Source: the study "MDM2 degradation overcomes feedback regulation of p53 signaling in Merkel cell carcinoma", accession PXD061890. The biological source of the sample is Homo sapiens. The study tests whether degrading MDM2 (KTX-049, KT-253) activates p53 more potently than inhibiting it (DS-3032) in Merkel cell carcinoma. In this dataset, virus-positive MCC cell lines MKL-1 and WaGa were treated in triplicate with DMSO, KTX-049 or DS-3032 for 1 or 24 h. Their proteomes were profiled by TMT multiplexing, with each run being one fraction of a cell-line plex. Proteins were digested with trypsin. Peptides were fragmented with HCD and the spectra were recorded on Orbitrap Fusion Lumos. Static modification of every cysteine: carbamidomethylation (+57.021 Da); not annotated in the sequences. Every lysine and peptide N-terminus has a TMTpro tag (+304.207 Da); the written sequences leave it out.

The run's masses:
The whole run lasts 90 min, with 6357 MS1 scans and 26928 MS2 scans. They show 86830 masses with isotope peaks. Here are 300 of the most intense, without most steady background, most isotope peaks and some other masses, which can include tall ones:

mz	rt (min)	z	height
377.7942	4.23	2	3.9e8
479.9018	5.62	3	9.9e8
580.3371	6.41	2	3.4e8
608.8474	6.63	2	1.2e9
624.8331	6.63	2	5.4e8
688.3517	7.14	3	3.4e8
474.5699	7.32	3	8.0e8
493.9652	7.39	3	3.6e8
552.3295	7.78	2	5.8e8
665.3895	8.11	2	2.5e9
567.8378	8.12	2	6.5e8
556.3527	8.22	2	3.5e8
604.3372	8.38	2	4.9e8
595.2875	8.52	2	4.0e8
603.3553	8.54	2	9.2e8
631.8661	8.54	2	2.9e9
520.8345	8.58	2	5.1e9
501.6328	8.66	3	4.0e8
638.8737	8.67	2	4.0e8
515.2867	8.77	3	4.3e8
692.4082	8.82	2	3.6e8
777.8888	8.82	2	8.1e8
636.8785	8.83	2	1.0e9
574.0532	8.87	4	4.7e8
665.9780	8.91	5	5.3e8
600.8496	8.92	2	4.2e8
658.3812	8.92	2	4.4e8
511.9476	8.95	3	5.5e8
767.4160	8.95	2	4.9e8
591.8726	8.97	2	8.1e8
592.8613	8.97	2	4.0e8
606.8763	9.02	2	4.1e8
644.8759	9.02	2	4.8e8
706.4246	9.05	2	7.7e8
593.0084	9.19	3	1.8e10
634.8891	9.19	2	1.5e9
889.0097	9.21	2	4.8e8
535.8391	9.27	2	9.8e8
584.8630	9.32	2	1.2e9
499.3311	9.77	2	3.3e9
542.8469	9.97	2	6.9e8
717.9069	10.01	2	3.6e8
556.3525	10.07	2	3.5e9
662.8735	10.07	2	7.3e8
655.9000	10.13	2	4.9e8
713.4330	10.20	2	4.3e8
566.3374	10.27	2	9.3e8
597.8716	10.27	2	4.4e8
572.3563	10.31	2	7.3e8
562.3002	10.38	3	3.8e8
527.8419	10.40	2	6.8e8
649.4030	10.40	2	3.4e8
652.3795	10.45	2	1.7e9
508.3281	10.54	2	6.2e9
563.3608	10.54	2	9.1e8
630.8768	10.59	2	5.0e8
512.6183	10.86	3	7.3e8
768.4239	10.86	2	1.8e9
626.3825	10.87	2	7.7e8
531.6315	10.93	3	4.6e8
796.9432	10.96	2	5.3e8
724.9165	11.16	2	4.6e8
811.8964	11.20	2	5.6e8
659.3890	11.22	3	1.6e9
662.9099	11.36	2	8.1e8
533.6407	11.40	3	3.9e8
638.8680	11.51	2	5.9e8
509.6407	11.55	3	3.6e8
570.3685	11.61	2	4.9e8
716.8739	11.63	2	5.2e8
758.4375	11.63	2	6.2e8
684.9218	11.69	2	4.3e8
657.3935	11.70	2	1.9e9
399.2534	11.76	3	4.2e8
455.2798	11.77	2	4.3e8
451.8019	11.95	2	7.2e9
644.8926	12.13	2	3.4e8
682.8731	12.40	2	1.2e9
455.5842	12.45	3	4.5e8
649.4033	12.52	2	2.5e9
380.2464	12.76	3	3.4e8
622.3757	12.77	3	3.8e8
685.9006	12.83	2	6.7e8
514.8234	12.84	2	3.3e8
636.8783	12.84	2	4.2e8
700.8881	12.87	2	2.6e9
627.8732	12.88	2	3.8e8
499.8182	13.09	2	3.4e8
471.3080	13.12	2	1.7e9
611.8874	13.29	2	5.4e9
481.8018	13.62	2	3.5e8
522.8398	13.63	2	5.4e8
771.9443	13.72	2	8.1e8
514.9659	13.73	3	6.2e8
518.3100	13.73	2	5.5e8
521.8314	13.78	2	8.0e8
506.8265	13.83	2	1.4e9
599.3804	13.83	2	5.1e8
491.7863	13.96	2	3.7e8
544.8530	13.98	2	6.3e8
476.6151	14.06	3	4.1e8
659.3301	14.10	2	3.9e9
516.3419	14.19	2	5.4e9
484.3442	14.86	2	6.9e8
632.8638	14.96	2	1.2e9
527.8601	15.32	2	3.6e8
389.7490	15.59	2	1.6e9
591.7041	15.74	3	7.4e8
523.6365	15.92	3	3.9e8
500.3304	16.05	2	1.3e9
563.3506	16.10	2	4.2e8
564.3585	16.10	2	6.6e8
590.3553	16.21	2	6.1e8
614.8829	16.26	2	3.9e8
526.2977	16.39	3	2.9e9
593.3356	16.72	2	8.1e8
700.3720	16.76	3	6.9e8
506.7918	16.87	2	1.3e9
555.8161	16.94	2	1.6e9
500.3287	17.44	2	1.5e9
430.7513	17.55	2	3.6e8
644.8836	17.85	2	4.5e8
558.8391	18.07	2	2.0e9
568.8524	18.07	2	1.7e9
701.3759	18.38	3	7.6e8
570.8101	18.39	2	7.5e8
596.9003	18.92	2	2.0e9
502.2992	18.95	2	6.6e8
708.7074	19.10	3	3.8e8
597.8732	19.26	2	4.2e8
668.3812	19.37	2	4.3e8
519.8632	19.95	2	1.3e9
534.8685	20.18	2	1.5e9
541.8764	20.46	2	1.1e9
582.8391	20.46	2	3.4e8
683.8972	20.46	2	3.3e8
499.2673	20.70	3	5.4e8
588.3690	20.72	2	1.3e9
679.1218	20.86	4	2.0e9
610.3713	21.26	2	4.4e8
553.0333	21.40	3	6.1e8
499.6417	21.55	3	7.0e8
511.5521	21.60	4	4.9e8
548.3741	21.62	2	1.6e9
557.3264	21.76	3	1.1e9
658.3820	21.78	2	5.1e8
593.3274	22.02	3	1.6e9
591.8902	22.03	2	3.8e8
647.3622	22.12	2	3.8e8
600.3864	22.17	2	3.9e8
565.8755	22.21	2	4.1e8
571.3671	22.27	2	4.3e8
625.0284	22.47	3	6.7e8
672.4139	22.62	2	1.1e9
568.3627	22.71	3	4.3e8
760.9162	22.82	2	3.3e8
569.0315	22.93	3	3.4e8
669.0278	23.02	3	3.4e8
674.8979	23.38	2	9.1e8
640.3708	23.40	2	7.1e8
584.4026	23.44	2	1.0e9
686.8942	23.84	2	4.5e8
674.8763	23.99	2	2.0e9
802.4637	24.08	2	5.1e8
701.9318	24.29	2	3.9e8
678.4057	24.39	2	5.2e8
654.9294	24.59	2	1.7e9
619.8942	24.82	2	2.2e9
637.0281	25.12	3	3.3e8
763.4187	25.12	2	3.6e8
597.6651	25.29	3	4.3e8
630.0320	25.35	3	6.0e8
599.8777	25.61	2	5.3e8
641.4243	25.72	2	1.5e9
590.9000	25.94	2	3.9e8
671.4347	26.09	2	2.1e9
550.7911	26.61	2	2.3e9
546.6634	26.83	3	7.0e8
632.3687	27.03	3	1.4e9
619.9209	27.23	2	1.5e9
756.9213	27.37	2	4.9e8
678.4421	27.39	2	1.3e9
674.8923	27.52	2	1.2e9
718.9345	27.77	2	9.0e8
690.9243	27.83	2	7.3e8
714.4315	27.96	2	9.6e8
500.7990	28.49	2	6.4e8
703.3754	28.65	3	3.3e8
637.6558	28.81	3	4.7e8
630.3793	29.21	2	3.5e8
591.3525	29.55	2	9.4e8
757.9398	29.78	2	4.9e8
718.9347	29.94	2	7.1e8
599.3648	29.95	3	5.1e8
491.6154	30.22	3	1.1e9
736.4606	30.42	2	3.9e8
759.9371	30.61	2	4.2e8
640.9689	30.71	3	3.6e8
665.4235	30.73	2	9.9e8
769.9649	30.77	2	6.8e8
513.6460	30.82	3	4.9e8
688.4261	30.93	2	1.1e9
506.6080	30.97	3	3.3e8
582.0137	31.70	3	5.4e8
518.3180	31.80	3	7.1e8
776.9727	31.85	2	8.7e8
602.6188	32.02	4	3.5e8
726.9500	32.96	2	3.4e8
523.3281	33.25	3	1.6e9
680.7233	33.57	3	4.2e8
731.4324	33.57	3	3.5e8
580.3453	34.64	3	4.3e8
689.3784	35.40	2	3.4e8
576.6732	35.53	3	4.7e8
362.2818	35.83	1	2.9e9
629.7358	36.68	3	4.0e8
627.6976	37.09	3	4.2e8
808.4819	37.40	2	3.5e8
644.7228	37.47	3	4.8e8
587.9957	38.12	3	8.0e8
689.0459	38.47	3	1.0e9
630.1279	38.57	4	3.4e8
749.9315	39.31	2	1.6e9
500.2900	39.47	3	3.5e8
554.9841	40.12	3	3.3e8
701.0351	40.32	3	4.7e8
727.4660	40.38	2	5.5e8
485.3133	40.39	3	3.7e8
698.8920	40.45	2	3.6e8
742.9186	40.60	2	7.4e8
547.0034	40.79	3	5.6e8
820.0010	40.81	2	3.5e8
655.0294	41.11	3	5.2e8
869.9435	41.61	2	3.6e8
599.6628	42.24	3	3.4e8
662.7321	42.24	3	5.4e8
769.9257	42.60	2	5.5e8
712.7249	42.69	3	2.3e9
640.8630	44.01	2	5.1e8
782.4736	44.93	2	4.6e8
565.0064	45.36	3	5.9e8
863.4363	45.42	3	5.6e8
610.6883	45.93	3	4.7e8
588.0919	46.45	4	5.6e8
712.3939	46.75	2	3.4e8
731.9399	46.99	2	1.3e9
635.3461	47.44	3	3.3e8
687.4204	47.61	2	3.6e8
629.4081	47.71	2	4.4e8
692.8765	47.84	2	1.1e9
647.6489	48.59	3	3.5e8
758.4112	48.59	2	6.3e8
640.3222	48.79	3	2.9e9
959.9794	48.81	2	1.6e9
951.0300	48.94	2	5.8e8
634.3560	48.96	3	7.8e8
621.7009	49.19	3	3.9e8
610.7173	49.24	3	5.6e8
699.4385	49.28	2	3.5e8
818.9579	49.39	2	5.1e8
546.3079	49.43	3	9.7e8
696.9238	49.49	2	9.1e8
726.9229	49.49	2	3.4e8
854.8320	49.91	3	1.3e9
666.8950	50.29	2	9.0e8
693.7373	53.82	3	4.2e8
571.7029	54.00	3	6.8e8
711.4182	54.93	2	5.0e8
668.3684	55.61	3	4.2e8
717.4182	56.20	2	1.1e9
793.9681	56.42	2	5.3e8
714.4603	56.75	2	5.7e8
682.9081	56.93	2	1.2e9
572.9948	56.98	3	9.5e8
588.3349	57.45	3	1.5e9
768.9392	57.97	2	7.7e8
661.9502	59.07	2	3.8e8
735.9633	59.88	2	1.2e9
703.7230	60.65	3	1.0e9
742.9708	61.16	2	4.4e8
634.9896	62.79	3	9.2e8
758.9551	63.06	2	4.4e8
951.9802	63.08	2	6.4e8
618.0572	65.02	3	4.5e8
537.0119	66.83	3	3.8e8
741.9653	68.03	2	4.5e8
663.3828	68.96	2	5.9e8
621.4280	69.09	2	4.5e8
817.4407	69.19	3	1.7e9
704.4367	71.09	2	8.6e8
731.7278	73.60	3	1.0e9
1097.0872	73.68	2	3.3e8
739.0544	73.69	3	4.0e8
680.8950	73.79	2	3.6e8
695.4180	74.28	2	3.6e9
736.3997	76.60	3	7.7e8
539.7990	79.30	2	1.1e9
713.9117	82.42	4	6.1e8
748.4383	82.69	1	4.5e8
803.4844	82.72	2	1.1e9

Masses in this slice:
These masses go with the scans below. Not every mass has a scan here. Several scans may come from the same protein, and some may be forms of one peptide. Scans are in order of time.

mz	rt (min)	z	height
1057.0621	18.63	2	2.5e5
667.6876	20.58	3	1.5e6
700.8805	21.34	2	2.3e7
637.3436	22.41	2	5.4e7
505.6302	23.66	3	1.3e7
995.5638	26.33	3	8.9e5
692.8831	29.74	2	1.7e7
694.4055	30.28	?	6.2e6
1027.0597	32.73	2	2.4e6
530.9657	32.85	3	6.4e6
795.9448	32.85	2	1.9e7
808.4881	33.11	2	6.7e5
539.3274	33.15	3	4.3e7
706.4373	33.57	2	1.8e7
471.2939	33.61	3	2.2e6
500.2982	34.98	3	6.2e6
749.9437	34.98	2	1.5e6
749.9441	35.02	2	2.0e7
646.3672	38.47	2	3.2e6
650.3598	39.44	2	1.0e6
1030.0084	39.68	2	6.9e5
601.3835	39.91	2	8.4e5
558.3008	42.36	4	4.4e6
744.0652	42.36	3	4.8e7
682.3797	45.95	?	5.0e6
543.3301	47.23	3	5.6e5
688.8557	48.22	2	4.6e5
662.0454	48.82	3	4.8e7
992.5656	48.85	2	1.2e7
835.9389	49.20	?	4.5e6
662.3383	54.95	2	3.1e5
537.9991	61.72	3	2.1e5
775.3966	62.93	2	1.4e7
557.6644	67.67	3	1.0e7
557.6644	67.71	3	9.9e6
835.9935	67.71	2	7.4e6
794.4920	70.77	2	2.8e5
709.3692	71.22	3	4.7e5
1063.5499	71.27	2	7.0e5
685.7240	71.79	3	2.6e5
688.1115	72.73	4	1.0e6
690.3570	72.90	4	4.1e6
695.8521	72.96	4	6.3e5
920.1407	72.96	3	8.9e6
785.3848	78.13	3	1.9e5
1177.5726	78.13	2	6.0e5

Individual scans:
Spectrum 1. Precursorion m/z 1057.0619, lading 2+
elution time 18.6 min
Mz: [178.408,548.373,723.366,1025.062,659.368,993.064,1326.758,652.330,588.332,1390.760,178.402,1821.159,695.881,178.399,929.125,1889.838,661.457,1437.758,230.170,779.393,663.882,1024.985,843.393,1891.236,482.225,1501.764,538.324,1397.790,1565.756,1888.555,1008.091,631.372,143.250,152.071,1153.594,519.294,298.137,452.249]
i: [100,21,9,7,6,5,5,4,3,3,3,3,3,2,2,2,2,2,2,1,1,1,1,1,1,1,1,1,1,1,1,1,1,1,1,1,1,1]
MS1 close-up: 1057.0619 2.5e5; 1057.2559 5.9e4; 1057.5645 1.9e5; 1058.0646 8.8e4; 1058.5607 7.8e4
Annotation: 548.373 = y2, 661.457 = y3, 1390.760 = y10, 695.881 = y10++, 452.249 = b1, 652.330 = b3, 723.366 = b4, 1565.756 = b12, 1326.758 = y10-CH4SO, 663.882 = y10-CH4SO++, 1397.790 = y11-CH4SO, 588.332 = b3-CH4SO, 659.368 = b4-CH4SO, 1025.062 = precursor-CH4SO++, 482.225 = int. PPSEA
Best match: M[Oxidation]AEAPPSEAM[Oxidation]TLPK
ID confidence: very likely, 90%
Lower-ranked matches: -
Protein: Microtubule-associated protein 2 (MAP2, P11137)

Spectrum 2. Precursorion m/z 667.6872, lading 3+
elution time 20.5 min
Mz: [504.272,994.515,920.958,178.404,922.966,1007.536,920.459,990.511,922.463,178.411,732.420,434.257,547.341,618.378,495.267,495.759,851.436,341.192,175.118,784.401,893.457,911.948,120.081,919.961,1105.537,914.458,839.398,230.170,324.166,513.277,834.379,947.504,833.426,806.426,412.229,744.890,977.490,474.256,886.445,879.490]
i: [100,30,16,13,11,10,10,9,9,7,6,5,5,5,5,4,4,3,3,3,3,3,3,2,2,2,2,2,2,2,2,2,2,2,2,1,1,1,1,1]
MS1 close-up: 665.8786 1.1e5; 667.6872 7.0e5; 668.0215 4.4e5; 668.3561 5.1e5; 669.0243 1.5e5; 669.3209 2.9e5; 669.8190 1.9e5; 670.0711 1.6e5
Annotation: 175.118 = y1, 513.277 = y5, 412.229 = y8++, 1007.536 = y10, 504.272 = y10++, 784.401 = y15++, 434.257 = b1, 547.341 = b2, 618.378 = b3, 732.420 = b4, 879.490 = b5, 994.515 = b6, 744.890 = b11++, 495.267 = y5-H2O, 806.426 = y8-NH3, 893.457 = y9-NH3, 990.511 = y10-NH3, 495.759 = y10-NH3++, 1105.537 = y11-NH3, 977.490 = b6-NH3, 833.426 = b13-NH3++, 341.192 = int. PSR, 120.081 = imm(F)
Best match: ELANFDPSRPGPPSGR
ID confidence: near certain, 99%
Lower-ranked matches: -
Protein: Lipolysis-stimulated lipoprotein receptor (LSR, Q86X29)

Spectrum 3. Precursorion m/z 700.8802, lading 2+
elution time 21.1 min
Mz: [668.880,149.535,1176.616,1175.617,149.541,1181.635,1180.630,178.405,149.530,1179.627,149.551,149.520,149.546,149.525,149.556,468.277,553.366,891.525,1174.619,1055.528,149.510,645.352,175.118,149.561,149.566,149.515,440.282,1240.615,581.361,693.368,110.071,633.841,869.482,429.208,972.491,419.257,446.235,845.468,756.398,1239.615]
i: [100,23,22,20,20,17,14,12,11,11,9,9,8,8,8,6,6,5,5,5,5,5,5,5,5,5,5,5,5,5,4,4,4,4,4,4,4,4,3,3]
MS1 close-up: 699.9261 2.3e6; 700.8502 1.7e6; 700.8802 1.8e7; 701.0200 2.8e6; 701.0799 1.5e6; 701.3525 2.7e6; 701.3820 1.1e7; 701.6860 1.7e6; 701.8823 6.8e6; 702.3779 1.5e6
Annotation: 175.118 = y1, 446.235 = y4, 468.277 = b1, 581.361 = b2, 429.208 = y4-NH3, 756.398 = y7-CH4SO, 869.482 = y8-CH4SO, 891.525 = b5-CH4SO, 440.282 = a1, 553.366 = a2, 668.880 = precursor-CH4SO++
Best match: YIM[Oxidation]LNPSSR
ID confidence: very likely, 90%
Lower-ranked matches: -
Protein: DNA topoisomerase 1 (TOP1, P11387)

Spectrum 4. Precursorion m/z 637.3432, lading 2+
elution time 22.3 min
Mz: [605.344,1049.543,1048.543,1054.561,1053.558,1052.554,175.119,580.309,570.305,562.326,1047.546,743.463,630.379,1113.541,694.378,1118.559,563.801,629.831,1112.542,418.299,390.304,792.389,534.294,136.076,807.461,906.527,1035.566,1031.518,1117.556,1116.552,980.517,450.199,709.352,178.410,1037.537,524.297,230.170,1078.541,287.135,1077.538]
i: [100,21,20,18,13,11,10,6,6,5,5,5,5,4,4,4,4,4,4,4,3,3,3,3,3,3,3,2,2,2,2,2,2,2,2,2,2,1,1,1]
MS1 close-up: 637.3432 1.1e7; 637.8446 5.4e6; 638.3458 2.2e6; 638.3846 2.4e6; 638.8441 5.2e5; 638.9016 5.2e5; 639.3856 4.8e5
Annotation: 175.119 = y1, 580.309 = y4, 709.352 = y5, 418.299 = b1, 694.378 = b3, 807.461 = b4, 287.135 = y2-NH3, 450.199 = y3-NH3, 792.389 = y6-CH4SO, 630.379 = b3-CH4SO, 743.463 = b4-CH4SO, 906.527 = b5-CH4SO, 1035.566 = b6-CH4SO, 390.304 = a1, 605.344 = precursor-CH4SO++, 136.076 = imm(Y)
Best match: LM[Oxidation]ELYER
ID confidence: very likely, 90%
Lower-ranked matches: -
Protein: ATP-binding cassette sub-family F member 2 (ABCF2, Q9UG63)

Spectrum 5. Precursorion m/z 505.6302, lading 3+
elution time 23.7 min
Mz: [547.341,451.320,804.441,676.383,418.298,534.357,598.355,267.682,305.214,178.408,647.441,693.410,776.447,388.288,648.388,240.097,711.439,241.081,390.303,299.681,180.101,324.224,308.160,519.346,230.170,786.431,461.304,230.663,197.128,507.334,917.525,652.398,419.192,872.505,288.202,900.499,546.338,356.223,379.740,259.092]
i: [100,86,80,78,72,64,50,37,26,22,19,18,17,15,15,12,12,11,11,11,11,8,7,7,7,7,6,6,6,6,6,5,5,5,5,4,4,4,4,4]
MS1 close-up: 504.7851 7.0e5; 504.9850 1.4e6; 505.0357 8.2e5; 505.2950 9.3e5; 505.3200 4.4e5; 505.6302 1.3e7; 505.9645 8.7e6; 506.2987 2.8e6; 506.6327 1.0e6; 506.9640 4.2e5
Annotation: 451.320 = y1, 598.355 = y2, 299.681 = y2++, 711.439 = y3, 356.223 = y3++, 418.298 = b1, 547.341 = b2, 676.383 = b3, 804.441 = b4, 917.525 = b5, 534.357 = y2-CH4SO, 267.682 = y2-CH4SO++, 647.441 = y3-CH4SO, 324.224 = y3-CH4SO++, 786.431 = b4-H2O, 900.499 = b5-NH3, 390.303 = a1, 519.346 = a2, 648.388 = a3, 776.447 = a4, 241.081 = int. EE-H2O, 259.092 = int. EE, 305.214 = cleaved tag
Best match: LEEQLM[Oxidation]K
ID confidence: near certain, 99%
Lower-ranked matches: -
Protein: DNA topoisomerase 1 (TOP1, P11387)

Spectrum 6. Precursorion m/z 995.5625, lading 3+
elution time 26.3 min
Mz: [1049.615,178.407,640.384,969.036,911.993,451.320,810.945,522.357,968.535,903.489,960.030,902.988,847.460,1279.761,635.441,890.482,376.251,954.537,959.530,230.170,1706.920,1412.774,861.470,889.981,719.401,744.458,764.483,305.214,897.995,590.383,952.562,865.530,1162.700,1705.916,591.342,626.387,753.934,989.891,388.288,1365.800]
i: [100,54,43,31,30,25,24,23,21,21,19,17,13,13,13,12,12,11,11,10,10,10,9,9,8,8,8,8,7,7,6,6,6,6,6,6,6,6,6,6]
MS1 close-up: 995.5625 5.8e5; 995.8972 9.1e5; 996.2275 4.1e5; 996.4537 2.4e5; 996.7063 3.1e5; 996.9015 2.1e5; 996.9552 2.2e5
Annotation: 451.320 = y1, 522.357 = y2, 635.441 = y3, 764.483 = y4, 865.530 = y5, 952.562 = y6, 1049.615 = y7, 1162.700 = y8, 1705.916 = y13, 376.251 = b1, 591.342 = b3, 719.401 = b4, 847.460 = b5, 1279.761 = b6, 640.384 = b6++, 810.945 = b9++, 861.470 = b10++, 911.993 = b11++, 968.535 = b12++, 902.988 = b11-H2O++, 959.530 = b12-H2O++, 960.030 = b12-NH3++, 989.891 = precursor-NH3+++, 305.214 = cleaved tag, 903.489 = b11-H2O++ isotope, 969.036 = b12++ isotope, 1706.920 = y13 isotope
Best match: ASQQQKPEDTTIPSTELAK
ID confidence: near certain, 99%
Lower-ranked matches: -
Protein: 26S proteasome non-ATPase regulatory subunit 8 (PSMD8, P48556)

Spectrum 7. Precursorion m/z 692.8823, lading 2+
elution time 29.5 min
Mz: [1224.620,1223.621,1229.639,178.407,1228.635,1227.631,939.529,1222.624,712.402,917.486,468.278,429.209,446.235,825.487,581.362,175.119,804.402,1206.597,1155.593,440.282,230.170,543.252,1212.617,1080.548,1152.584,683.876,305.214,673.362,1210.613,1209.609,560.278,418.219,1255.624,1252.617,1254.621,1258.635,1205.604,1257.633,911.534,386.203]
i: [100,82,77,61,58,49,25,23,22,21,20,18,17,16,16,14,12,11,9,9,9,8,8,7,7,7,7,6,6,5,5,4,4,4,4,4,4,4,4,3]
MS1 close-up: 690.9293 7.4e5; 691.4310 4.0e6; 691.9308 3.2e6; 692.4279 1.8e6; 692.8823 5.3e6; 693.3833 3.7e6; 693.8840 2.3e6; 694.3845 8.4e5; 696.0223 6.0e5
Against scan 3, this peptide measures about 16.00 Da lighter. Shared peaks include scan 3's b1, b2, y1 and y4.
Annotation: 175.119 = y1, 446.235 = y4, 560.278 = y5, 673.362 = y6, 804.402 = y7, 917.486 = y8, 468.278 = b1, 581.362 = b2, 712.402 = b3, 825.487 = b4, 939.529 = b5, 429.209 = y4-NH3, 543.252 = y5-NH3, 440.282 = a1, 911.534 = a5, 683.876 = precursor-H2O++, 305.214 = cleaved tag
Best match: YIMLNPSSR
ID confidence: near certain, 99%
Lower-ranked matches: -
Protein: DNA topoisomerase 1 (TOP1, P11387)

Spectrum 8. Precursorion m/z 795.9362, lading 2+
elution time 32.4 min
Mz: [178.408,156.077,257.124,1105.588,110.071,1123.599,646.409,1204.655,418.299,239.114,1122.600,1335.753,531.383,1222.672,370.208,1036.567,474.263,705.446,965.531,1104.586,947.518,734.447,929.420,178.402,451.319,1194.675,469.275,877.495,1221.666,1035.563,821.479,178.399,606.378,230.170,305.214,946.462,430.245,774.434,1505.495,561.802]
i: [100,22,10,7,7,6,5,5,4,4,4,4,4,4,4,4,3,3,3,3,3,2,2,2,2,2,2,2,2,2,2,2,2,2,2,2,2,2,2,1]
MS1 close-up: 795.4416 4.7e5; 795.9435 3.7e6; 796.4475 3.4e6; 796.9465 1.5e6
Annotation: 156.077 = y1, 257.124 = y2, 370.208 = y3, 469.275 = y4, 418.299 = b1, 531.383 = b2, 646.409 = b3, 877.495 = b6, 1035.563 = b8, 1122.600 = b9, 1221.666 = b10, 239.114 = y2-H2O, 1104.586 = b9-H2O, 110.071 = imm(H), 305.214 = cleaved tag
Best match: LIDSSGSASVLTH
ID confidence: near certain, 99%
Lower-ranked matches: -
Protein: Oxysterol-binding protein-related protein 9 (OSBPL9, Q96SU4)

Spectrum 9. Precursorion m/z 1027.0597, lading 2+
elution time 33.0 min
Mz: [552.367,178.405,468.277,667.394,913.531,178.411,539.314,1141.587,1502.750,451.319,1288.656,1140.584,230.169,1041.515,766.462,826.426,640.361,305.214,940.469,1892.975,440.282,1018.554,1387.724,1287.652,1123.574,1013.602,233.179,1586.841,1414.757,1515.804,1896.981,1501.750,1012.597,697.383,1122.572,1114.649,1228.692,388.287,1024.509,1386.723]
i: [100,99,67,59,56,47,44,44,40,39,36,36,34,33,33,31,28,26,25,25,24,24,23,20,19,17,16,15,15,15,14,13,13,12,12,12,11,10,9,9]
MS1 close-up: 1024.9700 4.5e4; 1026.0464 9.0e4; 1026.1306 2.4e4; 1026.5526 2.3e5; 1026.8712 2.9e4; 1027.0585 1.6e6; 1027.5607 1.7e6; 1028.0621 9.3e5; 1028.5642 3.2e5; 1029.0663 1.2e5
Annotation: 451.319 = y1, 552.367 = y2, 667.394 = y3, 766.462 = y4, 913.531 = y5, 1012.597 = y6, 468.277 = b1, 539.314 = b2, 640.361 = b3, 697.383 = b4, 826.426 = b5, 940.469 = b6, 1041.515 = b7, 1140.584 = b8, 1287.652 = b9, 1386.723 = b10, 1501.750 = b11, 1122.572 = b8-H2O, 440.282 = a1, 1018.554 = precursor-NH3++, 305.214 = cleaved tag, 1141.587 = b8 isotope
Best match: YATGENTVFVDTK
ID confidence: near certain, 99%
Lower-ranked matches: -
Protein: Oxysterol-binding protein-related protein 9 (OSBPL9, Q96SU4)

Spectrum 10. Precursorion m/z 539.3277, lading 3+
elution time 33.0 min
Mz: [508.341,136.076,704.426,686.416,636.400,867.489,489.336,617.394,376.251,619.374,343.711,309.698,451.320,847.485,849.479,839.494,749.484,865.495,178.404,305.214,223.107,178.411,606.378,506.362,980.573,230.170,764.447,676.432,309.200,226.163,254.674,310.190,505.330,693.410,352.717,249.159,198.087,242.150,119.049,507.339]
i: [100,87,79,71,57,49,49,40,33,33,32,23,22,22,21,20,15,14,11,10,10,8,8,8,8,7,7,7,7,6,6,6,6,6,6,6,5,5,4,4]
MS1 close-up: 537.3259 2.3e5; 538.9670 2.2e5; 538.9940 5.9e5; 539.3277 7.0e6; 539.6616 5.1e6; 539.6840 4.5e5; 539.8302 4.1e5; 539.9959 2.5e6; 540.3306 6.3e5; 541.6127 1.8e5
Annotation: 451.320 = y1, 226.163 = y1++, 508.341 = y2, 254.674 = y2++, 636.400 = y3, 749.484 = y4, 376.251 = b1, 489.336 = b2, 617.394 = b3, 704.426 = b4, 867.489 = b5, 980.573 = b6, 619.374 = y3-NH3, 310.190 = y3-NH3++, 686.416 = b4-H2O, 849.479 = b5-H2O, 676.432 = a4, 839.494 = a5, 242.150 = int. LQ, 136.076 = imm(Y), 305.214 = cleaved tag
Best match: ALQSYIQGK
ID confidence: near certain, 99%
Lower-ranked matches: -
Protein: Peroxisomal membrane protein 4 (PXMP4, Q9Y6I8)

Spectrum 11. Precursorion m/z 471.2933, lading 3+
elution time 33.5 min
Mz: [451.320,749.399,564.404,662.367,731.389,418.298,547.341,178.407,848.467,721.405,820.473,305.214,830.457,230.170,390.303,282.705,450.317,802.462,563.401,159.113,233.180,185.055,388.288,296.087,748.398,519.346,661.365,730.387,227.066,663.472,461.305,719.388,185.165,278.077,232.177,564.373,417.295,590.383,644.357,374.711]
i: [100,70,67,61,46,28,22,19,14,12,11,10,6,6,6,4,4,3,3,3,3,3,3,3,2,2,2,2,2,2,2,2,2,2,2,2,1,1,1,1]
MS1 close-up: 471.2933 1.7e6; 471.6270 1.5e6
Annotation: 451.320 = y1, 564.404 = y2, 282.705 = y2++, 663.472 = y3, 418.298 = b1, 547.341 = b2, 662.367 = b3, 749.399 = b4, 848.467 = b5, 644.357 = b3-H2O, 731.389 = b4-H2O, 830.457 = b5-H2O, 390.303 = a1, 519.346 = a2, 721.405 = a4, 820.473 = a5, 305.214 = cleaved tag
Best match: LEDSVLK
ID confidence: near certain, 99%
Lower-ranked matches: -
Protein: Splicing regulator SDE2 (SDE2, Q6IQ49)

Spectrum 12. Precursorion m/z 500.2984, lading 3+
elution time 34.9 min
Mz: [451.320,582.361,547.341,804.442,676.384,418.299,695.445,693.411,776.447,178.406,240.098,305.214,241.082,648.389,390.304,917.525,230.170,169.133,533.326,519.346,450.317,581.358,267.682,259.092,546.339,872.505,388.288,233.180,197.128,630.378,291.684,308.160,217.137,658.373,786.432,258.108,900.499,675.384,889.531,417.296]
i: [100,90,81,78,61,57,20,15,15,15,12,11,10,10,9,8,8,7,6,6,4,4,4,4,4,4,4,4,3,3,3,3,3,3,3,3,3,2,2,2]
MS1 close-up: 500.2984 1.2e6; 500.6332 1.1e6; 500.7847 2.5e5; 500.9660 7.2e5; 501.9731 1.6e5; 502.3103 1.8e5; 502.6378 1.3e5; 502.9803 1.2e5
Against scan 5, the neutral mass is about 16.00 Da lighter. The peaks in common include that scan's b1, b2, b3, b4, b5 and y1. Moved by the same mass, divided by the ion's charge: scan 5's y2 to 582.361, y2++ to 291.684, y3 to 695.445.
Annotation: 451.320 = y1, 582.361 = y2, 291.684 = y2++, 695.445 = y3, 418.299 = b1, 547.341 = b2, 676.384 = b3, 804.442 = b4, 917.525 = b5, 658.373 = b3-H2O, 786.432 = b4-H2O, 900.499 = b5-NH3, 390.304 = a1, 519.346 = a2, 648.389 = a3, 776.447 = a4, 889.531 = a5, 240.098 = int. EQ-H2O, 241.082 = int. EE-H2O, 258.108 = int. EQ, 259.092 = int. EE, 305.214 = cleaved tag
Best match: LEEQLMK
ID confidence: near certain, 99%
Lower-ranked matches: -
Protein: DNA topoisomerase 1 (TOP1, P11387)

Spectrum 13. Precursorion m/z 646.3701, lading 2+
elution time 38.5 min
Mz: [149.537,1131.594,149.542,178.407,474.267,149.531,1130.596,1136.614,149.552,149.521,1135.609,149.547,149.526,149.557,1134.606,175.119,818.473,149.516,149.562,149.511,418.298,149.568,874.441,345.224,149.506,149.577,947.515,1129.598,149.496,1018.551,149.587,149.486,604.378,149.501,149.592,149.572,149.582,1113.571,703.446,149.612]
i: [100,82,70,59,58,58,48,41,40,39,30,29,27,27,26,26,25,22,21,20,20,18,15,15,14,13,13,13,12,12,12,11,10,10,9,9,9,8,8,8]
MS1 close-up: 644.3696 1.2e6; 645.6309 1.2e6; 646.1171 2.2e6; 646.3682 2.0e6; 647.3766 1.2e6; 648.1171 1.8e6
Annotation: 175.119 = y1, 345.224 = y3, 474.267 = y4, 874.441 = y7, 418.298 = b1, 604.378 = b2, 703.446 = b3, 818.473 = b4, 947.515 = b5, 1018.551 = b6
Best match: LWVDEAVR
ID confidence: near certain, 99%
Lower-ranked matches: -
Protein: Epiplakin (EPPK1, P58107)

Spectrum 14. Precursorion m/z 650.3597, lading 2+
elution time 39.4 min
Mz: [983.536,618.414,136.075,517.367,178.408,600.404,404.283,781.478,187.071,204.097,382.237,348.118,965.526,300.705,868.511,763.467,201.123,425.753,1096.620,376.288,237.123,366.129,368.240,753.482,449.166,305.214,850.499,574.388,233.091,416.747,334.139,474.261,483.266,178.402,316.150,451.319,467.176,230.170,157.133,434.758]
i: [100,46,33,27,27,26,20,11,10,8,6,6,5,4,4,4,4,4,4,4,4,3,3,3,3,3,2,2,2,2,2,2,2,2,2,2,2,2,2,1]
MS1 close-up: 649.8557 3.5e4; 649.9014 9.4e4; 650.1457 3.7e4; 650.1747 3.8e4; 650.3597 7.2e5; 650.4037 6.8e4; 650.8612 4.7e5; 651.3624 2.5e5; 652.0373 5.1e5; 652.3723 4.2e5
Annotation: 204.097 = y2, 404.283 = b1, 517.367 = b2, 618.414 = b3, 781.478 = b4, 868.511 = b5, 983.536 = b6, 1096.620 = b7, 187.071 = y2-NH3, 600.404 = b3-H2O, 763.467 = b4-H2O, 850.499 = b5-H2O, 965.526 = b6-H2O, 376.288 = a1, 753.482 = a4, 316.150 = int. SDL, 348.118 = int. YSD-H2O, 366.129 = int. YSD, 467.176 = int. TYSD, 136.075 = imm(Y), 305.214 = cleaved tag
Best match: VLTYSDLAN
ID confidence: near certain, 99%
Lower-ranked matches: -
Protein: Chromatin accessibility complex protein 1 (CHRAC1, Q9NRG0)

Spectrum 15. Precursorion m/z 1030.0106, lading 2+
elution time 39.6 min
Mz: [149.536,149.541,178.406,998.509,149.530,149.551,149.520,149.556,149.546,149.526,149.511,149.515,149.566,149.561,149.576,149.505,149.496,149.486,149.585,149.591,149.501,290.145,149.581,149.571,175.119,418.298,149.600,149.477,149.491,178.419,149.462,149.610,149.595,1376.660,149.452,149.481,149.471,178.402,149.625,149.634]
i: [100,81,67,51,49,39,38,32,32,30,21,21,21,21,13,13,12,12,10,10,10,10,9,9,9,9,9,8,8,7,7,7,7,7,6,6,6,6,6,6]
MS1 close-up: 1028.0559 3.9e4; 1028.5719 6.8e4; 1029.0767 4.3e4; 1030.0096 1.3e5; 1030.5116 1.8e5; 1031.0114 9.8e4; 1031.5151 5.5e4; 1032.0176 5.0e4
Annotation: 175.119 = y1, 290.145 = y2, 418.298 = b1
Best match: ISDFGQM[Oxidation]ASGLNIDDR
ID confidence: toss-up, 60%
Lower-ranked matches: other (toss-up, 40%)
Protein: Microtubule-associated protein 2 (MAP2, P11137), if the peptide is right

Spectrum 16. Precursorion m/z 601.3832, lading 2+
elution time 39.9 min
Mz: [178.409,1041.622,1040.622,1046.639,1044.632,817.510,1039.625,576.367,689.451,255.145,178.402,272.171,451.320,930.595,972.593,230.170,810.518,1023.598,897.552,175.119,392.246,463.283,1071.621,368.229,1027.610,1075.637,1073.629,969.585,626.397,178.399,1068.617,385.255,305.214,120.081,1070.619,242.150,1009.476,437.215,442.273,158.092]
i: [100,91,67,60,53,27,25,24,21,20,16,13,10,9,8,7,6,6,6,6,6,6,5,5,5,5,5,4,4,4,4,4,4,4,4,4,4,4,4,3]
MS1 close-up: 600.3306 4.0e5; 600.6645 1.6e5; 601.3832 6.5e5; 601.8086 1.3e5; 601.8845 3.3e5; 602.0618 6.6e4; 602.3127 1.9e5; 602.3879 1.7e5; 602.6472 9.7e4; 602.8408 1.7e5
Annotation: 175.119 = y1, 272.171 = y2, 385.255 = y3, 626.397 = y5, 810.518 = y7, 392.246 = b1, 463.283 = b2, 576.367 = b3, 689.451 = b4, 817.510 = b5, 930.595 = b6, 158.092 = y1-NH3, 255.145 = y2-NH3, 368.229 = y3-NH3, 305.214 = cleaved tag
Best match: SALLQLPR
ID confidence: near certain, 99%
Lower-ranked matches: -
Protein: Nucleolar protein 9 (NOP9, Q86U38)

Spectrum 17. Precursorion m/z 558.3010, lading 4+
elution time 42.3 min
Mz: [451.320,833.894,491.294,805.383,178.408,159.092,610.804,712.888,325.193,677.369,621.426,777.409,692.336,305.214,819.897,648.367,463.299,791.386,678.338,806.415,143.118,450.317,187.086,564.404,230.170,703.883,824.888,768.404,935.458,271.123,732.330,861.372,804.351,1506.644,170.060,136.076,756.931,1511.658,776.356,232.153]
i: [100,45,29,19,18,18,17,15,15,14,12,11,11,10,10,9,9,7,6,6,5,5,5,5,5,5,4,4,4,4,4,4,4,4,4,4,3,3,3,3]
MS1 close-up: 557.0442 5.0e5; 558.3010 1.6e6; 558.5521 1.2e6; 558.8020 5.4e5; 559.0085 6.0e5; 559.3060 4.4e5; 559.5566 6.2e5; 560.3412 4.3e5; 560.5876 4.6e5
Annotation: 451.320 = y1, 564.404 = y2, 621.426 = y3, 648.367 = y8++, 712.888 = y9++, 777.409 = y10++, 491.294 = b1, 677.369 = b2, 806.415 = b3, 935.458 = b4, 610.804 = b6++, 692.336 = b7++, 805.383 = b9++, 833.894 = b10++, 703.883 = y9-H2O++, 768.404 = y10-H2O++, 824.888 = b10-H2O++, 463.299 = a1, 136.076 = imm(Y), 159.092 = imm(W), 305.214 = cleaved tag
Best match: WWEEERYPEGIK
ID confidence: near certain, 99%
Lower-ranked matches: -
Protein: DNA topoisomerase 1 (TOP1, P11387)

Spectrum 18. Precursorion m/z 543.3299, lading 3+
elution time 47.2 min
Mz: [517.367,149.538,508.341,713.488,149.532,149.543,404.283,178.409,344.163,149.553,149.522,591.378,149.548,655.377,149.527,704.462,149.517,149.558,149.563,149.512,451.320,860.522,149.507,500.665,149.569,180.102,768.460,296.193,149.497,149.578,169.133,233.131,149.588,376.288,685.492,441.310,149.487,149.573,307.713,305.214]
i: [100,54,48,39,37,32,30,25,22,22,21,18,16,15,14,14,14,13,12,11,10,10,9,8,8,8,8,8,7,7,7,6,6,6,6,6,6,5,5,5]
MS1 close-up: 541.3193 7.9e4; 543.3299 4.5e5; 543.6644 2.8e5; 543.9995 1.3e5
Annotation: 451.320 = y1, 508.341 = y2, 655.377 = y3, 768.460 = y4, 404.283 = b1, 517.367 = b2, 713.488 = b4, 860.522 = b5, 591.378 = y3-CH4SO, 704.462 = y4-CH4SO, 376.288 = a1, 685.492 = a4, 344.163 = int. PVM[Oxidation], 305.214 = cleaved tag
Best match: VIPVM[Oxidation]LM[Oxidation]GK
ID confidence: near certain, 99%
Lower-ranked matches: -
Protein: Adenosine 3'-phospho 5'-phosphosulfate transporter 1 (SLC35B2, Q8TB61)

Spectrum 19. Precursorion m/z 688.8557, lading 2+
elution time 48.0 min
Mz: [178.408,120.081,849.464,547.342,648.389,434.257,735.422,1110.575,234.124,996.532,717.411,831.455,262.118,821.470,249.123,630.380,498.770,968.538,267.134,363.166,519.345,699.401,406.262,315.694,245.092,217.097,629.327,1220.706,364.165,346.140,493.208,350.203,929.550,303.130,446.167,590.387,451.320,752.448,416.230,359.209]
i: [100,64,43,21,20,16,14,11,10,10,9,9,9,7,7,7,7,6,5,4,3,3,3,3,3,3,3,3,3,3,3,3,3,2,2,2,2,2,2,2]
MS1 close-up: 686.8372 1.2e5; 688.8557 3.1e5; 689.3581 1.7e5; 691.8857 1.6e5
Annotation: 267.134 = y2, 434.257 = b1, 547.342 = b2, 648.389 = b3, 735.422 = b4, 849.464 = b5, 996.532 = b6, 1110.575 = b7, 249.123 = y2-H2O, 363.166 = y3-H2O, 630.380 = b3-H2O, 717.411 = b4-H2O, 831.455 = b5-H2O, 406.262 = a1, 519.345 = a2, 821.470 = a5, 968.538 = a6, 234.124 = int. NF-CO, 262.118 = int. NF, 303.130 = int. TSN, 120.081 = imm(F)
Best match: ELTSNFNFT
ID confidence: near certain, 99%
Lower-ranked matches: -
Protein: Homeobox protein Hox-C10 (HOXC10, Q9NYD6)

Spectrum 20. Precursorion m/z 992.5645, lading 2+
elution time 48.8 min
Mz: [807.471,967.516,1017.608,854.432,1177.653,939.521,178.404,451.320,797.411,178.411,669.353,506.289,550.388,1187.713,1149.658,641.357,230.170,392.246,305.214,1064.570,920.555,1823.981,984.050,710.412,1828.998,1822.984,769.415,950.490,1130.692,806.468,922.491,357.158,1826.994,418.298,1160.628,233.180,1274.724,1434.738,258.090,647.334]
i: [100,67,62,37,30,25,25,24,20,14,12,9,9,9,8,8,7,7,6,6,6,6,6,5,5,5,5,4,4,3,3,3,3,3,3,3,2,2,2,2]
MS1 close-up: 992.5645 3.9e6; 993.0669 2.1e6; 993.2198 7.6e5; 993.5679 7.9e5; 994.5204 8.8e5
Annotation: 451.320 = y1, 550.388 = y2, 710.412 = y3, 807.471 = y4, 920.555 = y5, 1017.608 = y6, 1130.692 = y7, 1187.713 = y8, 392.246 = b1, 506.289 = b2, 669.353 = b3, 797.411 = b4, 854.432 = b5, 967.516 = b6, 1064.570 = b7, 1177.653 = b8, 1434.738 = b10, 950.490 = b6-NH3, 1160.628 = b8-NH3, 641.357 = a3, 769.415 = a4, 939.521 = a6, 1149.658 = a8, 984.050 = precursor-NH3++, 258.090 = int. PC, 357.158 = int. PCV, 305.214 = cleaved tag
Best match: SNYQGLPLPCVK
ID confidence: near certain, 99%
Lower-ranked matches: -
Protein: SRSF protein kinase 1 (SRPK1, Q96SB4)

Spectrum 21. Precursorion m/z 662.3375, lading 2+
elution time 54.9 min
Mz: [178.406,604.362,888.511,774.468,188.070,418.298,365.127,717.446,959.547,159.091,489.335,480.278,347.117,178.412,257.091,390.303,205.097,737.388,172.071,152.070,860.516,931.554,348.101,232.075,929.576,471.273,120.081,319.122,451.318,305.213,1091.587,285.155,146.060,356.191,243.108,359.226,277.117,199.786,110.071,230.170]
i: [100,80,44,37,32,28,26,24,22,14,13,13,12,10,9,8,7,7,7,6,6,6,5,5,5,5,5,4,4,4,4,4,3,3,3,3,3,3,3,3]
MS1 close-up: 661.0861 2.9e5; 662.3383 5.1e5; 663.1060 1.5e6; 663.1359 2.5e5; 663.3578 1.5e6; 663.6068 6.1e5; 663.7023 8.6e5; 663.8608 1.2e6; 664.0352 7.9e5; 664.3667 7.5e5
Annotation: 205.097 = y1, 365.127 = y2, 418.298 = b1, 489.335 = b2, 604.362 = b3, 717.446 = b4, 774.468 = b5, 888.511 = b6, 959.547 = b7, 347.117 = y2-H2O, 390.303 = a1, 860.516 = a6, 931.554 = a7, 172.071 = int. GN, 232.075 = int. AC, 243.108 = int. GNA, 285.155 = int. LGN, 356.191 = int. LGNA, 159.091 = imm(W), 305.213 = cleaved tag
Best match: IADLGNACW
ID confidence: near certain, 99%
Lower-ranked matches: -
Protein: SRSF protein kinase 1 (SRPK1, Q96SB4) (or a close relative)

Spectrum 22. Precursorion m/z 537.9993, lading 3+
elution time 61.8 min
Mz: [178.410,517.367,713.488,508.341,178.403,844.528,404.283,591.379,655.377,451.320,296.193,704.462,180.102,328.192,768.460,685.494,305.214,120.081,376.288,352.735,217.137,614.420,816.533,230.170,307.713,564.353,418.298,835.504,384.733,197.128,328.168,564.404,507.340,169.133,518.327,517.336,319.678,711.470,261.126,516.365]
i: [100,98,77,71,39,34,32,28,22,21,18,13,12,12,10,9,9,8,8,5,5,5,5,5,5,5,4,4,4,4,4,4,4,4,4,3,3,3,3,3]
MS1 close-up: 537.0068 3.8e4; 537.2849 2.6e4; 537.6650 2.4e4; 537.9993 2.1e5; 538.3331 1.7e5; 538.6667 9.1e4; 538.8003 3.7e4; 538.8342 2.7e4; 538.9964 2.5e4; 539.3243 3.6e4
Against scan 18, this peptide measures about 15.99 Da lighter. Shared peaks include scan 18's b1, b2, b4, y1, y2, y3 and y4. Moved by the same mass: that scan's b5 to 844.528.
Annotation: 451.320 = y1, 508.341 = y2, 655.377 = y3, 328.192 = y3++, 768.460 = y4, 384.733 = y4++, 404.283 = b1, 517.367 = b2, 614.420 = b3, 713.488 = b4, 844.528 = b5, 591.379 = y3-CH4SO, 296.193 = y3-CH4SO++, 319.678 = y3-NH3++, 704.462 = y4-CH4SO, 352.735 = y4-CH4SO++, 835.504 = y5-CH4SO, 376.288 = a1, 685.494 = a4, 816.533 = a5, 169.133 = int. PV-CO, 197.128 = int. PV, 261.126 = int. LM[Oxidation], 328.168 = int. PVM, 305.214 = cleaved tag
Best match: VIPVMLM[Oxidation]GK
ID confidence: near certain, 99%
Lower-ranked matches: -
Protein: Adenosine 3'-phospho 5'-phosphosulfate transporter 1 (SLC35B2, Q8TB61)

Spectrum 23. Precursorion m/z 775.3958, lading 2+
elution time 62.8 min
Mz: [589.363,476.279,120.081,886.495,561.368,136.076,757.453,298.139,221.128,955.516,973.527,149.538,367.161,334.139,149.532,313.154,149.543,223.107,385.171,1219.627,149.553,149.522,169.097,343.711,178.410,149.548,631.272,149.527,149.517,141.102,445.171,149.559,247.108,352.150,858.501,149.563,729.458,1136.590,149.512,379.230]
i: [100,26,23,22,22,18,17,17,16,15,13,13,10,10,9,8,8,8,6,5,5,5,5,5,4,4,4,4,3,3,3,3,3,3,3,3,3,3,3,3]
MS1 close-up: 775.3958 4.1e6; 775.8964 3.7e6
Annotation: 313.154 = y2, 476.279 = b2, 589.363 = b3, 757.453 = b5, 886.495 = b6, 973.527 = b7, 1136.590 = b8, 955.516 = b7-H2O, 1219.627 = b9-H2O, 561.368 = a3, 729.458 = a5, 858.501 = a6, 141.102 = int. PA-CO, 169.097 = int. PA, 298.139 = int. PAE, 334.139 = int. SYT-H2O, 352.150 = int. SYT, 385.171 = int. PAES, 120.081 = imm(F), 136.076 = imm(Y)
Best match: GNIPAESYTFF
ID confidence: near certain, 99%
Lower-ranked matches: -
Protein: 26S proteasome non-ATPase regulatory subunit 8 (PSMD8, P48556)

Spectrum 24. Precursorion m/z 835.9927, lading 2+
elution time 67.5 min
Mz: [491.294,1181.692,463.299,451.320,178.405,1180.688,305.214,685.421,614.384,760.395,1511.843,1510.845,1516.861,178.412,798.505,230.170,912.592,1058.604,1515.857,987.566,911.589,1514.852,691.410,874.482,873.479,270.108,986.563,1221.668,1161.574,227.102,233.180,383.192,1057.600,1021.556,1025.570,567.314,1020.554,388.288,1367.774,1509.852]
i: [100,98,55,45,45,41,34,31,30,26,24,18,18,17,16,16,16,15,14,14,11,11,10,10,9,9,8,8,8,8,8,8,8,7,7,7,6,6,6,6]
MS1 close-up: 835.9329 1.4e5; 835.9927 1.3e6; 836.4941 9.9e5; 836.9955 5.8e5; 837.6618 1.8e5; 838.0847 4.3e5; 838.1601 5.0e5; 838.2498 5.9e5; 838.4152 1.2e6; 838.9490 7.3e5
Annotation: 451.320 = y1, 614.384 = y2, 685.421 = y3, 798.505 = y4, 911.589 = y5, 1180.688 = y8, 491.294 = b1, 760.395 = b4, 873.479 = b5, 986.563 = b6, 1057.600 = b7, 463.299 = a1, 270.108 = int. PGD, 383.192 = int. PGDI, 567.314 = int. PGDILA, 305.214 = cleaved tag, 874.482 = b5 isotope
Best match: WPGDILAYK
ID confidence: near certain, 99%
Lower-ranked matches: -
Protein: ATP-binding cassette sub-family F member 2 (ABCF2, Q9UG63)

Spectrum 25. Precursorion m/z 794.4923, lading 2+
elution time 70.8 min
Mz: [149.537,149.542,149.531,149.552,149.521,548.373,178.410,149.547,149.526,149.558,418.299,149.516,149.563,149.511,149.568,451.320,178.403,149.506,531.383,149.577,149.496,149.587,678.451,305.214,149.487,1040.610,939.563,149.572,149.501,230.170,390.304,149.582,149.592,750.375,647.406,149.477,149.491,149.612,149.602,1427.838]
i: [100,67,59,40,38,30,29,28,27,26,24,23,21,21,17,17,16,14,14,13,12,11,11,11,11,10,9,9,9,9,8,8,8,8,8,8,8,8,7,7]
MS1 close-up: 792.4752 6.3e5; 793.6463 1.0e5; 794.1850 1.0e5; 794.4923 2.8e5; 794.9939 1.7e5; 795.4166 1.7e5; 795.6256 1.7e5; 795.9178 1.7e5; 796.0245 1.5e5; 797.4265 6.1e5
Annotation: 451.320 = y1, 548.373 = y2, 418.299 = b1, 531.383 = b2, 678.451 = b3, 939.563 = b5, 1040.610 = b6, 390.304 = a1, 305.214 = cleaved tag
Best match: ILFFNTPK
ID confidence: near certain, 99%
Lower-ranked matches: -
Protein: 26S proteasome non-ATPase regulatory subunit 8 (PSMD8, P48556)

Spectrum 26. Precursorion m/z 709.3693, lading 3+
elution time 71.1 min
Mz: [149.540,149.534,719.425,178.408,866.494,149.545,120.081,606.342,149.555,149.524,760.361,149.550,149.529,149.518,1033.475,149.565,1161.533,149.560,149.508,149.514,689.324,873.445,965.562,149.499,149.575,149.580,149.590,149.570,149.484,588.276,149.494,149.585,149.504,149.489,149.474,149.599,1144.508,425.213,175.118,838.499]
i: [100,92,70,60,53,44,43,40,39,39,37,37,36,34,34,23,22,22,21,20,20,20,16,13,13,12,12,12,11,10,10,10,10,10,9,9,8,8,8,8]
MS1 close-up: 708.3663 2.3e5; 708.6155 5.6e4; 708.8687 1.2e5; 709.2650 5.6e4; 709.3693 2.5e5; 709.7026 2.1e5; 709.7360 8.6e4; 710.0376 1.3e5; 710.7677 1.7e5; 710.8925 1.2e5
Annotation: 175.118 = y1, 425.213 = y3, 588.276 = y4, 689.324 = y5, 760.361 = y6, 873.445 = y7, 1033.475 = y8, 1161.533 = y9, 606.342 = b3, 719.425 = b4, 866.494 = b5, 965.562 = b6, 1144.508 = y9-NH3, 838.499 = a5, 120.081 = imm(F)
Best match: ATELFVQCLATYSYR
ID confidence: near certain, 99%
Lower-ranked matches: -
Protein: Chromatin accessibility complex protein 1 (CHRAC1, Q9NRG0)

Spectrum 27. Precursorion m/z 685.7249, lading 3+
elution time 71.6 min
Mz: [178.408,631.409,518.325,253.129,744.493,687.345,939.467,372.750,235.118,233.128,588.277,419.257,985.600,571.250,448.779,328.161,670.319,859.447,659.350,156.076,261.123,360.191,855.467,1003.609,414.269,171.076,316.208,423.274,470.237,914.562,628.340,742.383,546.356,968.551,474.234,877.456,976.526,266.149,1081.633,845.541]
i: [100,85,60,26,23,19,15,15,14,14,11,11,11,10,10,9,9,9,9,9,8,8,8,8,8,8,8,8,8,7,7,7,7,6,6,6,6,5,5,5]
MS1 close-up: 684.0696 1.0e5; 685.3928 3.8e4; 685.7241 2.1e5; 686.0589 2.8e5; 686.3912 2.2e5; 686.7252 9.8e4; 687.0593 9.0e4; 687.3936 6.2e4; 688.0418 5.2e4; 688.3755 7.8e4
Annotation: 156.076 = y1, 253.129 = y2, 939.467 = y8, 470.237 = y8++, 419.257 = b1, 518.325 = b2, 631.409 = b3, 744.493 = b4, 845.541 = b5, 1003.609 = b7, 235.118 = y2-H2O, 914.562 = b6-H2O, 985.600 = b7-H2O, 233.128 = int. PY-CO, 261.123 = int. PY, 328.161 = int. VNN, 360.191 = int. PYV, 474.234 = int. PYVN, 588.277 = int. PYVNN, 687.345 = int. PYVNNV
Best match: NVLITSALPYVNNVPH
ID confidence: near certain, 99%
Lower-ranked matches: -
Protein: Methionine--tRNA ligase, cytoplasmic (MARS1, P56192)

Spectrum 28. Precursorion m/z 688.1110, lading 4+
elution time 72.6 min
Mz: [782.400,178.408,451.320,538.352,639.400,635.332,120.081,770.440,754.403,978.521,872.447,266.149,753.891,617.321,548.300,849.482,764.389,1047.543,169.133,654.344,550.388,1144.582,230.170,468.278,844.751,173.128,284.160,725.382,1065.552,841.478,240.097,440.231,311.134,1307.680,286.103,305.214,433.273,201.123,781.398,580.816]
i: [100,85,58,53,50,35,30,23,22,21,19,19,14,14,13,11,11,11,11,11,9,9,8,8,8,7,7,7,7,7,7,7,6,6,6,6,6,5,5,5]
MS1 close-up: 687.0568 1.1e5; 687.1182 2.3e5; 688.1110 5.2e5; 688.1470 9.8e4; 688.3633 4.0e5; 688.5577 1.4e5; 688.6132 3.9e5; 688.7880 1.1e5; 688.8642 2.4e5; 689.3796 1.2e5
Annotation: 451.320 = y1, 538.352 = y2, 639.400 = y3, 770.440 = y4, 841.478 = y5, 1144.582 = y8, 433.273 = b1, 548.300 = b2, 635.332 = b3, 782.400 = b4, 978.521 = b6, 1065.552 = b7, 1307.680 = b9, 617.321 = b3-H2O, 764.389 = b4-H2O, 1047.543 = b7-H2O, 754.403 = a4, 173.128 = int. SL-CO, 201.123 = int. SL, 266.149 = int. PVS-H2O, 284.160 = int. PVS, 654.344 = int. PVSLEQ, 120.081 = imm(F), 305.214 = cleaved tag
Best match: QDSFPVSLEQAVTDSAMTSK
ID confidence: near certain, 99%
Lower-ranked matches: -
Protein: Microtubule-associated protein 2 (MAP2, P11137)

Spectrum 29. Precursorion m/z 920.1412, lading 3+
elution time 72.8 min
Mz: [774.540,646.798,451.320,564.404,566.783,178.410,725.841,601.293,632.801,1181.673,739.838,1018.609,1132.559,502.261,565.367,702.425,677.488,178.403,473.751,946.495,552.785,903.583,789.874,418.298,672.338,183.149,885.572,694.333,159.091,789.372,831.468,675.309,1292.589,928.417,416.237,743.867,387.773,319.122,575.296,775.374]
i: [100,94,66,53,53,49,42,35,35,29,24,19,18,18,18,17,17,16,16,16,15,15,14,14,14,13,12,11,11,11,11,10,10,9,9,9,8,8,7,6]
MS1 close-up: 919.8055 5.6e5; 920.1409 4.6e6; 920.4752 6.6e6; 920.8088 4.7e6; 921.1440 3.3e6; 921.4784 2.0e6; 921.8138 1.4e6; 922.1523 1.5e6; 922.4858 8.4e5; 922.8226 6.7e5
Annotation: 451.320 = y1, 564.404 = y2, 677.488 = y3, 774.540 = y4, 387.773 = y4++, 903.583 = y5, 1018.609 = y6, 1181.673 = y7, 418.298 = b1, 565.367 = b2, 702.425 = b3, 831.468 = b4, 416.237 = b4++, 946.495 = b5, 473.751 = b5++, 502.261 = b6++, 1132.559 = b7, 566.783 = b7++, 1292.589 = b8, 646.798 = b8++, 739.838 = b9++, 789.372 = b10++, 928.417 = b12++, 885.572 = y5-H2O, 159.091 = imm(W), 789.874 = b10++ isotope
Best match: LFHEDGECWVYDEPLLK
ID confidence: near certain, 99%
Lower-ranked matches: -
Protein: Oxysterol-binding protein-related protein 9 (OSBPL9, Q96SU4)

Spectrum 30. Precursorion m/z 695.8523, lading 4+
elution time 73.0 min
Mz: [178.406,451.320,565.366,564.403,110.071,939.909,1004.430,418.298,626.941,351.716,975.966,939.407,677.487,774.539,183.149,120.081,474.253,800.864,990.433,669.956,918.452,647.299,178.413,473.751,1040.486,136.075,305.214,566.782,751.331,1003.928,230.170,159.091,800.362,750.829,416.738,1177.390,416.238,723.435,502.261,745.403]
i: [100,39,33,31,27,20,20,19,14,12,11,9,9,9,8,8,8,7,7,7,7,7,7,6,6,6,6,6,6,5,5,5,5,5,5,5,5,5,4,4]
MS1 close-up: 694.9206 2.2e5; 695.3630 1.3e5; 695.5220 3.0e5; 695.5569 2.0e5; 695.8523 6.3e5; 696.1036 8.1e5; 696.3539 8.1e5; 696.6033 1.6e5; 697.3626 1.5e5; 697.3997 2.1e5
Annotation: none made
Best match: unassigned

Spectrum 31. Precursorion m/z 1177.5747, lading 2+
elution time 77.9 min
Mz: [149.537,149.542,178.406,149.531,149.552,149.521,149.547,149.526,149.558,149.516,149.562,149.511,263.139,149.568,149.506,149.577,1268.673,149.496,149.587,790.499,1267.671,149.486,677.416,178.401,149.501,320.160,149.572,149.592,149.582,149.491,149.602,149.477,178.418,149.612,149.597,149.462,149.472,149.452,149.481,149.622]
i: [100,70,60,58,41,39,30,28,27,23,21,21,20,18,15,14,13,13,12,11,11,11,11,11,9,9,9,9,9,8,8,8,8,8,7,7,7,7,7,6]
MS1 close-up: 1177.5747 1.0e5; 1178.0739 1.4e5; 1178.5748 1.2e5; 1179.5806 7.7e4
Annotation: 263.139 = y2, 320.160 = y3, 677.416 = b4, 790.499 = b5, 1267.671 = b10, 1268.673 = b10 isotope
Best match: TLSAISSSTDPTSYDGFGPF
ID confidence: very likely, 85%
Lower-ranked matches: other (long shot, 15%)
Protein: Ornithine aminotransferase, mitochondrial (OAT, P04181)

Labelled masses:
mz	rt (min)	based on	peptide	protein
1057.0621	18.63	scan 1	M[Oxidation]AEAPPSEAM[Oxidation]TLPK	MAP2
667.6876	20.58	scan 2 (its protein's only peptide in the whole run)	ELANFDPSRPGPPSGR	LSR (rests on one peptide)
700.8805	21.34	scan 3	YIM[Oxidation]LNPSSR	TOP1
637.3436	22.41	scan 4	LM[Oxidation]ELYER	ABCF2
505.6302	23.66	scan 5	LEEQLM[Oxidation]K	TOP1
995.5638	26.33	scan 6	ASQQQKPEDTTIPSTELAK	PSMD8
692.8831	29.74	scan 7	YIMLNPSSR	TOP1
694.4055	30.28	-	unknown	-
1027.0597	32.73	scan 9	YATGENTVFVDTK	OSBPL9
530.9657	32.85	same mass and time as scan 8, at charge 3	LIDSSGSASVLTH	OSBPL9
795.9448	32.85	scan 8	LIDSSGSASVLTH	OSBPL9
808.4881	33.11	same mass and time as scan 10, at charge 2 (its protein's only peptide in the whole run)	ALQSYIQGK	PXMP4 (rests on one peptide)
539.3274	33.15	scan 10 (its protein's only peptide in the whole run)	ALQSYIQGK	PXMP4 (rests on one peptide)
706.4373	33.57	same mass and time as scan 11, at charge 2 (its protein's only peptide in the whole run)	LEDSVLK	SDE2 (rests on one peptide)
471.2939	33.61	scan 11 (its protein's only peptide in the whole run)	LEDSVLK	SDE2 (rests on one peptide)
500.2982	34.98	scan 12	LEEQLMK	TOP1
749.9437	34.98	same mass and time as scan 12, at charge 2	LEEQLMK	TOP1
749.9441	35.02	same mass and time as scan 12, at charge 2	LEEQLMK	TOP1
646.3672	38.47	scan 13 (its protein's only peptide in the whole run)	LWVDEAVR	EPPK1 (rests on one peptide)
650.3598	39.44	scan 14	VLTYSDLAN	CHRAC1
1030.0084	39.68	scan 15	ISDFGQM[Oxidation]ASGLNIDDR (uncertain)	MAP2, if the peptide is right
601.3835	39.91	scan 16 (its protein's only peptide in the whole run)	SALLQLPR	NOP9 (rests on one peptide)
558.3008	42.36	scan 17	WWEEERYPEGIK	TOP1
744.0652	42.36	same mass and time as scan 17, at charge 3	WWEEERYPEGIK	TOP1
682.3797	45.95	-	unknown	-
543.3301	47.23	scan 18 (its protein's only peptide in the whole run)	VIPVM[Oxidation]LM[Oxidation]GK	SLC35B2 (rests on one peptide)
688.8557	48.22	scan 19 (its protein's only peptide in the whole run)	ELTSNFNFT	HOXC10 (rests on one peptide)
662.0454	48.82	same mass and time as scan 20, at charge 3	SNYQGLPLPCVK	SRPK1
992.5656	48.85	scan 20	SNYQGLPLPCVK	SRPK1
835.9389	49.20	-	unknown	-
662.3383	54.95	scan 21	IADLGNACW	SRPK1 (or a close relative)
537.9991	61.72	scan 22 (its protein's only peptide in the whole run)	VIPVMLM[Oxidation]GK	SLC35B2 (rests on one peptide)
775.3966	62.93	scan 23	GNIPAESYTFF	PSMD8
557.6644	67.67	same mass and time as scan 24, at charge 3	WPGDILAYK	ABCF2
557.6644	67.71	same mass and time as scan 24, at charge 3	WPGDILAYK	ABCF2
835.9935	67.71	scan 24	WPGDILAYK	ABCF2
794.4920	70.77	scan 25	ILFFNTPK	PSMD8
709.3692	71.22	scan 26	ATELFVQCLATYSYR	CHRAC1
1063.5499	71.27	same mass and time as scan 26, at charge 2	ATELFVQCLATYSYR	CHRAC1
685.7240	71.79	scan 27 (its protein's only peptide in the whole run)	NVLITSALPYVNNVPH	MARS1 (rests on one peptide)
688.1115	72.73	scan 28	QDSFPVSLEQAVTDSAMTSK	MAP2
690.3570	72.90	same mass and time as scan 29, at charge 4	LFHEDGECWVYDEPLLK	OSBPL9
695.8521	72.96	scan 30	unknown	-
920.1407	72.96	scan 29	LFHEDGECWVYDEPLLK	OSBPL9
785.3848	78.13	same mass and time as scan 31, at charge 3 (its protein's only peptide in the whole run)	TLSAISSSTDPTSYDGFGPF	OAT (rests on one peptide)
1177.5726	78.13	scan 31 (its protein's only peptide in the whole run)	TLSAISSSTDPTSYDGFGPF	OAT (rests on one peptide)

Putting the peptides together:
- Scans 1 and 28: 2 peptides of Microtubule-associated protein 2 (MAP2, P11137). These scans cover residues 379-392 and 496-515 of its 1827 residues. Scan 15 may belong here too.
- Scans 3, 5, 7, 12 and 17: 3 peptides of DNA topoisomerase 1 (TOP1, P11387). These scans cover residues 205-216, 426-434 and 694-700 of its 765 residues.
- Scans 4 and 24: 2 peptides of ATP-binding cassette sub-family F member 2 (ABCF2, Q9UG63). These scans cover residues 189-195 and 594-602 of its 623 residues.
- Scans 6, 23 and 25: 3 peptides of 26S proteasome non-ATPase regulatory subunit 8 (PSMD8, P48556). These scans cover residues 249-259, 290-297 and 319-337 of its 350 residues.
- Scans 8, 9 and 29: 3 peptides of Oxysterol-binding protein-related protein 9 (OSBPL9, Q96SU4). These scans cover residues 311-323, 633-645 and 713-729 of its 736 residues.
- Scans 14 and 26: 2 peptides of Chromatin accessibility complex protein 1 (CHRAC1, Q9NRG0). These scans cover residues 48-62 and 71-79 of its 131 residues.
- Scans 20 and 21: 2 peptides of SRSF protein kinase 1 (SRPK1, Q96SB4). These scans cover residues 179-190 and 495-503 of its 655 residues. 1 of the peptides could also come from a close relative.